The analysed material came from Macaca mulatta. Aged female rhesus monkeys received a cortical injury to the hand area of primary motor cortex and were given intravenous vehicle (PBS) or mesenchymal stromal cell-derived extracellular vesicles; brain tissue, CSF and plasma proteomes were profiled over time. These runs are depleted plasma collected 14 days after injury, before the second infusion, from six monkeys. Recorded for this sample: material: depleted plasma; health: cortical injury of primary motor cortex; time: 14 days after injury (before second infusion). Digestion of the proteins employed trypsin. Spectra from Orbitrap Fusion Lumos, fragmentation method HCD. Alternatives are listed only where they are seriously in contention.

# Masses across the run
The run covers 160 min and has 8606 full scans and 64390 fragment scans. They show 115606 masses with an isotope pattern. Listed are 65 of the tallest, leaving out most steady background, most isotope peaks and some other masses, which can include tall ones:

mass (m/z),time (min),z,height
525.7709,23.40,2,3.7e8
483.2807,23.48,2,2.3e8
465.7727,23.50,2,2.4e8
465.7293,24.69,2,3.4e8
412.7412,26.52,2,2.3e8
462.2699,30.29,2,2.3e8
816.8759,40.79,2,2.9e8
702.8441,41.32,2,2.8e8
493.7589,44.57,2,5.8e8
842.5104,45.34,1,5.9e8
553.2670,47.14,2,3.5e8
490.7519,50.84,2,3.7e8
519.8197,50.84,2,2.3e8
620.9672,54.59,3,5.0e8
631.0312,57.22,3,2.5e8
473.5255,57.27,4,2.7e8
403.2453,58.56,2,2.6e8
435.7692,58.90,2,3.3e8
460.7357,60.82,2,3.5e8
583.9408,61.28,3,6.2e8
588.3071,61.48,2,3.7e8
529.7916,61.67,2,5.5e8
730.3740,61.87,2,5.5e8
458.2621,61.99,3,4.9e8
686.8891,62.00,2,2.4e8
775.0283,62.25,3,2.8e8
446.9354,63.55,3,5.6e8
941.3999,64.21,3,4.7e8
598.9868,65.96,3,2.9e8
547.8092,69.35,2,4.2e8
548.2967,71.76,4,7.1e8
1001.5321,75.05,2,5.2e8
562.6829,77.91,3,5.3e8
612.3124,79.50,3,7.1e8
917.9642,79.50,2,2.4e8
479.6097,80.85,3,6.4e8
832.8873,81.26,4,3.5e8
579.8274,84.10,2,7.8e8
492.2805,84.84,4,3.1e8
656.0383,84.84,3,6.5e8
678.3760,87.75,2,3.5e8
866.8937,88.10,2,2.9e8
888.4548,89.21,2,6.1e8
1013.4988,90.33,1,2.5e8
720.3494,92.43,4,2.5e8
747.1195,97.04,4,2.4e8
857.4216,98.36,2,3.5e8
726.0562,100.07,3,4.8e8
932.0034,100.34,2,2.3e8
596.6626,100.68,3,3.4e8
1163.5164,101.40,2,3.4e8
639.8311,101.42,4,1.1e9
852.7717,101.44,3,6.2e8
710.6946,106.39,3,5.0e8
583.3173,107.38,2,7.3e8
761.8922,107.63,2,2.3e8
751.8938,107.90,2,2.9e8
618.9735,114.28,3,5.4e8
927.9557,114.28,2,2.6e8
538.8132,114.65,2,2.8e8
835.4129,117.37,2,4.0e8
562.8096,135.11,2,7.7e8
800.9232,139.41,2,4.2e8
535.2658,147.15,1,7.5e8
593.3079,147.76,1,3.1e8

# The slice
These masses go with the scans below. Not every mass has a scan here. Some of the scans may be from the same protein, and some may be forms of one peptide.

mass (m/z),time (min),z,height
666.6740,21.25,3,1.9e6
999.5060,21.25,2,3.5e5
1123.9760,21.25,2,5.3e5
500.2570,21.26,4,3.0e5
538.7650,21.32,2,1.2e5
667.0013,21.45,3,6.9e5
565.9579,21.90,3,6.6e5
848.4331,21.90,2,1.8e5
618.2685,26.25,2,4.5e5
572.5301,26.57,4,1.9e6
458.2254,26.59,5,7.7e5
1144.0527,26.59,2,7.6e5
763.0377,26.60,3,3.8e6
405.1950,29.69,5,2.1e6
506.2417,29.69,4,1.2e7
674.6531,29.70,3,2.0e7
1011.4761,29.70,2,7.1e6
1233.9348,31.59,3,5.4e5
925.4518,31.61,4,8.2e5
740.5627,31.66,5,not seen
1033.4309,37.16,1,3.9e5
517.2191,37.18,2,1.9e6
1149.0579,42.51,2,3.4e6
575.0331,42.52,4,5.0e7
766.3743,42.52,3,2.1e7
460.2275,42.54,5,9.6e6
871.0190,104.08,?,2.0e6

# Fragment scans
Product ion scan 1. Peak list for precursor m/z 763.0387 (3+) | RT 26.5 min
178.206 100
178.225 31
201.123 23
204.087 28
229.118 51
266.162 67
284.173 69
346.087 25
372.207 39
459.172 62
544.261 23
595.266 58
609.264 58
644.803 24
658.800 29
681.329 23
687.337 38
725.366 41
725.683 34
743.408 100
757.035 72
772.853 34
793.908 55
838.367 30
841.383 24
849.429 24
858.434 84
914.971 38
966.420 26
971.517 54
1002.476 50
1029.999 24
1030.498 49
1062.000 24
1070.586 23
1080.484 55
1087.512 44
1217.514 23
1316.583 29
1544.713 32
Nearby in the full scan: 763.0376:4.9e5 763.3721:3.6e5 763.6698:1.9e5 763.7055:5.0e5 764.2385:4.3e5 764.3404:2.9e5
Explained peaks: y_2 +HK (284.173); y_6 (743.408); y_6++ (372.207); y_7 +D (858.434); y_8 +L (971.517); y_9 +V (1070.586); y_14++ (793.908); y_16++ +LE (914.971); y_18++ +DD (1029.999); y_19++ +D (1087.512); b_2 +LD (229.118); b_4 +DD (459.172); b_7 +LEH (838.367); b_8 +Q (966.420); b_11 +GGH (1217.514); b_11++ (609.264); b_12 +V (1316.583); b_12++ (658.800); b_14 +LD (1544.713); b_14++ (772.853); b_15++ +H (841.383); b_18++ +GHK (1002.476); y_2-H2O (266.162); y_15-H2O++ (849.429); b_19-H2O++ (1062.000); a_2 (201.123); prec-H2O+++ (757.035); internal DDD (346.087); y_18++ 13C (1030.498)
Best candidate: LDDDLEHQGGHVLDHGHKHK
Chance of being right: 0.99

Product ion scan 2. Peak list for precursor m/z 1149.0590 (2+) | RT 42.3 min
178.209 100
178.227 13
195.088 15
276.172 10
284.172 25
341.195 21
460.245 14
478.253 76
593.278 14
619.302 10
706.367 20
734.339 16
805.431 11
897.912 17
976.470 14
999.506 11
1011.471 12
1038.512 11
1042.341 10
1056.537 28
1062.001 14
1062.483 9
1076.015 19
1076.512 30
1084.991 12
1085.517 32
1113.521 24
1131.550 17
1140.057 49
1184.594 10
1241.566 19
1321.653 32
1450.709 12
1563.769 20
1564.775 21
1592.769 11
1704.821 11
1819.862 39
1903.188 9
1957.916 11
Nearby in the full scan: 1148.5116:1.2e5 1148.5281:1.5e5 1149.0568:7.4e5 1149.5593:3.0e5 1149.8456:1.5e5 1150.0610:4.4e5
Explained peaks: y_2 +HK (284.172); y_3 +G (341.195); y_4 +H (478.253); y_5 +D (593.278); y_6 +L (706.367); y_7 +V (805.431); y_9 +GH (999.506); y_10 +G (1056.537); y_11 +Q (1184.594); y_12 +H (1321.653); y_13 +E (1450.709); y_14 +L (1563.769); y_18++ (1011.471); b_2 +FK (276.172); b_5 +LDD (619.302); b_6 +D (734.339); b_8 +LE (976.470); b_9 +H (1113.521); b_10 +Q (1241.566); b_15 (1704.821); b_16 +D (1819.862); b_19++ +HGH (1076.015); y_4-H2O (460.245); y_10-H2O (1038.512); prec-H2O++ (1140.057); internal GH (195.088); b_19++ 13C (1076.512); y_14 13C (1564.775)
Best candidate: FKLDDDLEHQGGHVLDHGHK
Chance of being right: 0.99

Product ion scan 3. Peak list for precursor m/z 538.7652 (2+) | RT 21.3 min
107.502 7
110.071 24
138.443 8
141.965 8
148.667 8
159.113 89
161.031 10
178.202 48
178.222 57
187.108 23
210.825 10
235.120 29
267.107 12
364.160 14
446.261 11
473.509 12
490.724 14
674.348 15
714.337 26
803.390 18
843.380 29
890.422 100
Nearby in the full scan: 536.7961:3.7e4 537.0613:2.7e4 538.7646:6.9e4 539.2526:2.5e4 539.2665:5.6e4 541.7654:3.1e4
Explained peaks: y_4 (446.261); y_6 +NN (674.348); y_7 +E (803.390); y_8 +S (890.422); b_2 +SV (187.108); a_2 (159.113)
Best candidate: SVSENNPTTK
Chance of being right: 0.90

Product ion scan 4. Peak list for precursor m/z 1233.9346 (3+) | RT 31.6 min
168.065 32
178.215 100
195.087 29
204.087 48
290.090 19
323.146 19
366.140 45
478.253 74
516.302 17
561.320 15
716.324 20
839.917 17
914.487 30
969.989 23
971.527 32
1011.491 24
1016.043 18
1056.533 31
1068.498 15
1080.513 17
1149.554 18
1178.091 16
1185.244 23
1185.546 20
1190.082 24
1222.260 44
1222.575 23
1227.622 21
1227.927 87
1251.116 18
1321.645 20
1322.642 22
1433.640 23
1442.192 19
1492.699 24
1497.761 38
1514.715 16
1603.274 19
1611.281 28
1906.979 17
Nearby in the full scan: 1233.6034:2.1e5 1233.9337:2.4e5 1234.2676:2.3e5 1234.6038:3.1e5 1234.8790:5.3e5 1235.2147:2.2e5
Explained peaks: y_4 (478.253); y_10 (1056.533); y_12 +HQ (1321.645); y_15++ +DLE (839.917); y_18++ +LDD (1011.491); b_2 +GH (195.087); b_3 +Q (323.146); b_6 +QQH (716.324); b_10 (1080.513); b_19++ (1068.498); b_29++ (1611.281); prec-NH3+++ (1227.927); y_12 13C (1322.642)
Best candidate: GHQQQHGLGHGHKFKLDDDLEHQGGHVLDHGHK isolated at M+1
Chance of being right: 0.90

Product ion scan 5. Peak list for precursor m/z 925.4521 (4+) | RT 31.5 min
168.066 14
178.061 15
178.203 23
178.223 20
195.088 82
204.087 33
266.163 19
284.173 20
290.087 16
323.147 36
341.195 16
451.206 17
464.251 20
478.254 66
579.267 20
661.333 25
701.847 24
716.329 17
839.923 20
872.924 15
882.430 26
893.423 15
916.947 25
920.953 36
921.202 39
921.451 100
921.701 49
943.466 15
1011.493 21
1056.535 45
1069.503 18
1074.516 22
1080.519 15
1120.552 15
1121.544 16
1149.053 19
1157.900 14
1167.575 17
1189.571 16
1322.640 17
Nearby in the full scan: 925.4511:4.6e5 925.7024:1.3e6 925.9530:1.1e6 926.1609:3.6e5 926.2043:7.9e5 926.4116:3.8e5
Against scan 2, the neutral mass is about 1401.68 Da heavier. Recurring here: scan 2's y_2, y_3, y_4, y_10 and y_18++.
Explained peaks: y_2 +HK (284.173); y_3 +G (341.195); y_4 +H (478.254); y_10 (1056.535); y_12++ +HQ (661.333); y_18++ (1011.493); y_20++ +FK (1149.053); b_2 +GH (195.088); b_3 +Q (323.147); b_4 +Q (451.206); b_5 +Q (579.267); b_6 +H (716.329); b_9 +GLG (943.466); b_10 +H (1080.519); b_13++ +GHK (701.847); b_21++ (1189.571); b_29+++ (1074.516); y_2-H2O (266.163); y_11-NH3 (1167.575); prec-H2O++++ (920.953); prec-NH3++++ (921.202); prec-NH3++++ 13C (921.451); prec-NH3++++ 13C2 (921.701)
Best candidate: GHQQQHGLGHGHKFKLDDDLEHQGGHVLDHGHK
Chance of being right: 0.90

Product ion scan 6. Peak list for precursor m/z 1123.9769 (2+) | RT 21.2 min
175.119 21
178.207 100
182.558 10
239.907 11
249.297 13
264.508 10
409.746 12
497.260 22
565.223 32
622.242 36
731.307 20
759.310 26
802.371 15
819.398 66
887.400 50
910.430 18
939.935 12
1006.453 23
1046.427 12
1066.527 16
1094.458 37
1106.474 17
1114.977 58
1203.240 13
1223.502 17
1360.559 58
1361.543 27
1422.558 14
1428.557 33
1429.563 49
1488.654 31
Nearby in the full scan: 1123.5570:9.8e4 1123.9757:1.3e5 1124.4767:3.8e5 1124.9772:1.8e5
Explained peaks: y_1 +R (175.119); y_4 +GHQ (497.260); y_7 +QGH (819.398); y_9 +C(+57.02)D (1094.458); y_10 +E (1223.502); y_11 +H (1360.559); y_12 +K (1488.654); b_5 (565.223); b_6 +G (622.242); b_7 +H (759.310); b_8 +K (887.400); b_12 (1428.557); y_7-NH3 (802.371); b_9-H2O (1006.453); a_7 (731.307); prec-H2O++ (1114.977); b_12 13C (1429.563)
Best candidate: C(+57.02)N(-17.03)LGHGHKHEC(+57.02)DQGHGHQR
Chance of being right: 0.70
Close rivals: another sequence or form - 0.30

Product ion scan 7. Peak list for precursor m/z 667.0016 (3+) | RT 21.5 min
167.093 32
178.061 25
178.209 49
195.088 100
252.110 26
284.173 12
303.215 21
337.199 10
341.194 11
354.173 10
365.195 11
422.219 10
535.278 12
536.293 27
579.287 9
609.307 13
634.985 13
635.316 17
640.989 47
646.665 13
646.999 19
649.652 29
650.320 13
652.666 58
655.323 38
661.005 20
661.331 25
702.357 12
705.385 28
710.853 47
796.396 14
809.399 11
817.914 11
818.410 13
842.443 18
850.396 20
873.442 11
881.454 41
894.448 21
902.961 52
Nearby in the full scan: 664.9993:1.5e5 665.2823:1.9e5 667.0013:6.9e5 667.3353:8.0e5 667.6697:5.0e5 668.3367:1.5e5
Explained peaks: y_2 +HK (284.173); y_3 +G (341.194); y_5 +GH (535.278); y_7 +GL (705.385); y_8 +H (842.443); y_13++ (710.853); y_15++ +GR(+0.98) (817.914); y_17++ +GL (902.961); b_2 +GH (195.088); b_3 +G (252.110); b_4 +L (365.195); b_5 +G (422.219); b_11++ (579.287); y_15-NH3++ (809.399); y_17-NH3++ (894.448); a_2 (167.093); a_4 (337.199); prec-H2O+++ (661.005); prec-NH3+++ (661.331); y_15++ 13C (818.410)
Best candidate: GHGLGR(+0.98)GHQQQHGLGHGHK
Chance of being right: 0.60
Close rivals: GHGLGRGHQ(+0.98)QQHGLGHGHK - 0.10; GHGLGRGHQQ(+0.98)QHGLGHGHK - 0.10; GHGLGRGHQQQ(+0.98)HGLGHGHK - 0.10
Same sequence; the site is what is uncertain.

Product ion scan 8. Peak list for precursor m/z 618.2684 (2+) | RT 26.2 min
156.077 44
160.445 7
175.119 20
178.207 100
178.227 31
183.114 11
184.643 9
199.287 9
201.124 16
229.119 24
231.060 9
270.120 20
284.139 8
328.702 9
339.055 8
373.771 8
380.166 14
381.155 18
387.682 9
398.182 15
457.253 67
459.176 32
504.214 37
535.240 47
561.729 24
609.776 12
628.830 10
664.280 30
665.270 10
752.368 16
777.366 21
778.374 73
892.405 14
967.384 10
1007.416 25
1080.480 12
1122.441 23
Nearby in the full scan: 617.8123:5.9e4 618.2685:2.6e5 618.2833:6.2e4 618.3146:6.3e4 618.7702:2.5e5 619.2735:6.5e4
Against scan 1, the neutral mass is about 1051.57 Da lighter. The peaks in common include that scan's b_2 and b_4. Shifted by that mass, divided by the ion's charge: that scan's y_18++ to 504.214 (y_9++ here), y_19++ to 561.729 (y_10++ here).
Explained peaks: y_1 +H (156.077); y_3 +GG (270.120); y_4 +Q (398.182); y_5 +H (535.240); y_6 +E (664.280); y_7 +L (777.366); y_8 +D (892.405); y_9 +D (1007.416); y_9++ (504.214); y_10 +D (1122.441); y_10++ (561.729); b_2 +LD (229.119); b_4 +DD (459.176); b_10 (1080.480); y_4-H2O (380.166); y_4-NH3 (381.155); a_2 (201.124); internal DD (231.060)
Best candidate: LDDDLEHQGGH
Chance of being right: 0.99

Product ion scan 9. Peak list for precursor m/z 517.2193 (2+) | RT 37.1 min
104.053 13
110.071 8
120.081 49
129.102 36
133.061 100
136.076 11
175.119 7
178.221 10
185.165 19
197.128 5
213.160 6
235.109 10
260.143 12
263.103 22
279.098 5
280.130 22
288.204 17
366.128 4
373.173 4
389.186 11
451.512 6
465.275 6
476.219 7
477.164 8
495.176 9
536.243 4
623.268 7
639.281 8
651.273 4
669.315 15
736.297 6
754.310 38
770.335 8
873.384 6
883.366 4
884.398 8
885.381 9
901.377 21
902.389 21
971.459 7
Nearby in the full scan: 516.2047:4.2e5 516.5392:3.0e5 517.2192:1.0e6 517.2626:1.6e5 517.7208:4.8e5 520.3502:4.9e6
Explained peaks: y_1 +N (133.061); y_2 +F (280.130); y_7 (902.389); b_2 +MK (260.143); b_3 +E (389.186); b_4 +S (476.219); b_5 +Y (639.281); b_6 +D (754.310); b_7 +F (901.377); y_2-NH3 (263.103); b_6-H2O (736.297); b_7-H2O (883.366); a_7 (873.384); internal YD (279.098); internal SYD (366.128); internal ESYD (495.176); imm(M) (104.053); imm(F) (120.081); imm(Y) (136.076)
Best candidate: MKESYDFN
Chance of being right: 0.99

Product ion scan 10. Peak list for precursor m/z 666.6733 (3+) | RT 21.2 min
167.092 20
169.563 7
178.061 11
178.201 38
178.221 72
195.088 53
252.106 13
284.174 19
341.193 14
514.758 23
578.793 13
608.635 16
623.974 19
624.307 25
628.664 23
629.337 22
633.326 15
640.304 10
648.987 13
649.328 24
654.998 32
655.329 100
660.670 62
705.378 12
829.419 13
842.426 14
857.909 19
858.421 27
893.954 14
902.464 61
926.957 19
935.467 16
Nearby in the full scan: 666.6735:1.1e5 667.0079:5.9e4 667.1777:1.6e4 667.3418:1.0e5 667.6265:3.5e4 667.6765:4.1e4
Explained peaks: y_2 +HK (284.174); y_3 +G (341.193); y_7 (705.378); y_8 +H (842.426); y_17++ (902.464); b_2 +GH (195.088); b_3 +G (252.106); b_10++ (514.758); b_11++ +Q (578.793); b_16++ (829.419); b_17++ +G (857.909); y_17-NH3++ (893.954); a_2 (167.092); prec-H2O+++ (660.670)
Best candidate: GHGLGRGHQQQHGLGHGHK
Chance of being right: 0.90

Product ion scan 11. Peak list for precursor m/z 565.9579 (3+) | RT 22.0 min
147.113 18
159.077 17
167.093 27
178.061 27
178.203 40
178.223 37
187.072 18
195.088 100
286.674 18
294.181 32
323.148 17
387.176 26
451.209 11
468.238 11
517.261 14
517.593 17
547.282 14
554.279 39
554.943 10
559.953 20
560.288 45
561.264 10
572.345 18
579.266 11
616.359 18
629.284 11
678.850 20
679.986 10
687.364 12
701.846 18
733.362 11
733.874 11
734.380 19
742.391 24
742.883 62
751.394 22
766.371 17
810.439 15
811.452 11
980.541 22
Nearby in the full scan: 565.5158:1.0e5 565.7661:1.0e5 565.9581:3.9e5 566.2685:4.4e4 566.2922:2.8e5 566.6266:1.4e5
Relative to scan 5, the neutral mass is about 2002.93 Da lighter. The peaks in common include scan 5's b_2, b_3, b_4, b_5 and b_13++.
Explained peaks: y_1 +K (147.113); y_2 +F (294.181); y_5 +GHK (616.359); y_7 +GH (810.439); y_9 +GL (980.541); y_12++ +QQH (687.364); y_13++ +Q (751.394); b_2 +GH (195.088); b_3 +Q (323.148); b_4 +Q (451.209); b_5 +Q (579.266); b_7++ +HG (387.176); b_13++ (701.846); y_12-NH3++ (678.850); y_13-NH3++ (742.883); b_12-NH3++ (629.284); b_14-H2O++ (766.371); a_2 (167.093); prec-H2O+++ (559.953); prec-NH3+++ (560.288)
Best candidate: GHQQQHGLGHGHKFK
Chance of being right: 0.99

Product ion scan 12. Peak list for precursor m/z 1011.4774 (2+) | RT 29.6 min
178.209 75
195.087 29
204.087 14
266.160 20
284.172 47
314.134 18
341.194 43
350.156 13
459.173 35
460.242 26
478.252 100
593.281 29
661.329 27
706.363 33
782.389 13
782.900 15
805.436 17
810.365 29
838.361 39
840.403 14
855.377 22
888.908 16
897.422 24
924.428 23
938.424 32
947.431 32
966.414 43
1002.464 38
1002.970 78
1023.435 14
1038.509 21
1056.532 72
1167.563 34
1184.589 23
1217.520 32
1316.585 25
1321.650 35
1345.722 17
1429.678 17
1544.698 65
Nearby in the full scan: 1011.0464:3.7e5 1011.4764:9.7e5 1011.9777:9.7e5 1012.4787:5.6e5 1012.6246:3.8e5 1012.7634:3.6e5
Compared with scan 1, the neutral mass is about 265.15 Da lighter. The peaks in common include that scan's b_4, b_7, b_8, b_11, b_12, b_14 and y_2. Moved by the same mass, divided by the ion's charge: scan 1's y_6 to 478.252 (y_4 here), y_7 to 593.281 (y_5 here), y_8 to 706.363 (y_6 here), y_9 to 805.436 (y_7 here), y_14++ to 661.329 (y_12++ here).
Explained peaks: y_2 +HK (284.172); y_3 +G (341.194); y_4 +H (478.252); y_5 +D (593.281); y_6 +L (706.363); y_7 +V (805.436); y_10 +GGH (1056.532); y_11 +Q (1184.589); y_12 +H (1321.650); y_12++ (661.329); y_14++ +LE (782.389); y_16++ +DD (897.422); b_4 (459.173); b_7 +LEH (838.361); b_8 +Q (966.414); b_9 +G (1023.435); b_11 +GH (1217.520); b_12 +V (1316.585); b_13 +L (1429.678); b_14 +D (1544.698); b_17++ +HGH (938.424); y_2-H2O (266.160); y_4-H2O (460.242); y_11-NH3 (1167.563); y_16-NH3++ (888.908); a_7 (810.365); prec-H2O++ (1002.464); prec-NH3++ (1002.970); internal GH (195.087)
Best candidate: LDDDLEHQGGHVLDHGHK
Chance of being right: 0.99

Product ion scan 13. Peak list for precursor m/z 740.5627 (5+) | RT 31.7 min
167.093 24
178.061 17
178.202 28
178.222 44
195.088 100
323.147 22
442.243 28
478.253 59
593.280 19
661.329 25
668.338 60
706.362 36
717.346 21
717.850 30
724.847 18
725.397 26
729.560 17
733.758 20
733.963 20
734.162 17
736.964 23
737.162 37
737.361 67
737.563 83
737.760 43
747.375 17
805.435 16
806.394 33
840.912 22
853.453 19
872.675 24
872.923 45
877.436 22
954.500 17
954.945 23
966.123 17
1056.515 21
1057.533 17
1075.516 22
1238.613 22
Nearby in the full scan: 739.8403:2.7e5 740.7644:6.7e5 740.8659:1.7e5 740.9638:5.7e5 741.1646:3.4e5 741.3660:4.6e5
The same neutral mass as scan 5, at another charge and at about the same time. The peaks in common include that scan's b_2, b_3, y_4 and y_12++.
Explained peaks: y_4 (478.253); y_5 +D (593.280); y_6 +L (706.362); y_7 +V (805.435); y_12++ (661.329); y_17++ (954.945); y_19++ +KL (1075.516); y_19+++ (717.346); b_2 +GH (195.088); b_3 +Q (323.147); a_2 (167.093); prec-H2O^5 (736.964); prec-NH3^5 (737.162); prec-NH3^5 13C (737.361); prec-NH3^5 13C2 (737.563); prec-NH3^5 13C3 (737.760)
Best candidate: GHQQQHGLGHGHKFKLDDDLEHQGGHVLDHGHK
Chance of being right: 0.90

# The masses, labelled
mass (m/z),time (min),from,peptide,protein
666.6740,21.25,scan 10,GHGLGRGHQQQHGLGHGHK,KNG1
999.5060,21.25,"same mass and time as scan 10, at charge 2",GHGLGRGHQQQHGLGHGHK,KNG1
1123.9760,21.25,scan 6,C(+57.02)N(-17.03)LGHGHKHEC(+57.02)DQGHGHQR (uncertain),"KNG1, if the peptide is right"
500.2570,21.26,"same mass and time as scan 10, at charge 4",GHGLGRGHQQQHGLGHGHK,KNG1
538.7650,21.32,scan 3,SVSENNPTTK,KNG1
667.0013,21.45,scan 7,GHGLGR(+0.98)GHQQQHGLGHGHK (site uncertain),KNG1
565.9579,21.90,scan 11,GHQQQHGLGHGHKFK,KNG1
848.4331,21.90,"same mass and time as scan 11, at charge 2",GHQQQHGLGHGHKFK,KNG1
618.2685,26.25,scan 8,LDDDLEHQGGH,KNG1
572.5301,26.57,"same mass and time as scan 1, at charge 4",LDDDLEHQGGHVLDHGHKHK,KNG1
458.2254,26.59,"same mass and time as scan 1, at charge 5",LDDDLEHQGGHVLDHGHKHK,KNG1
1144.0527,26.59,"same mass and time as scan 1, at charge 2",LDDDLEHQGGHVLDHGHKHK,KNG1
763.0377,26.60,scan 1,LDDDLEHQGGHVLDHGHKHK,KNG1
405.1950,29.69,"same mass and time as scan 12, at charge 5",LDDDLEHQGGHVLDHGHK,KNG1
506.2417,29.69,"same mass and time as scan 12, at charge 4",LDDDLEHQGGHVLDHGHK,KNG1
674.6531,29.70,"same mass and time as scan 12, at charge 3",LDDDLEHQGGHVLDHGHK,KNG1
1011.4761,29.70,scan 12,LDDDLEHQGGHVLDHGHK,KNG1
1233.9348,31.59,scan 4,GHQQQHGLGHGHKFKLDDDLEHQGGHVLDHGHK isolated at M+1,KNG1
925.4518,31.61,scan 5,GHQQQHGLGHGHKFKLDDDLEHQGGHVLDHGHK,KNG1
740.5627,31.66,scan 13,GHQQQHGLGHGHKFKLDDDLEHQGGHVLDHGHK,KNG1
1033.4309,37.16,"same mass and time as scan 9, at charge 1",MKESYDFN,KNG1
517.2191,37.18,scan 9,MKESYDFN,KNG1
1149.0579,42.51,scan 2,FKLDDDLEHQGGHVLDHGHK,KNG1
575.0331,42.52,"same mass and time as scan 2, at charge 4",FKLDDDLEHQGGHVLDHGHK,KNG1
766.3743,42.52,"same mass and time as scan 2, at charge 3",FKLDDDLEHQGGHVLDHGHK,KNG1
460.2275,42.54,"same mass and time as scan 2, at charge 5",FKLDDDLEHQGGHVLDHGHK,KNG1
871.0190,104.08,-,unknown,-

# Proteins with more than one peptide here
- Scans 1, 2, 3, 4, 5, 7, 8, 9, 10, 11, 12 and 13: 9 peptides of Cystatin kininogen-type domain-containing protein (KNG1, G7MK69). These scans cover residues 458-498 and 621-638 of its 644 residues. Scan 6 may belong here too.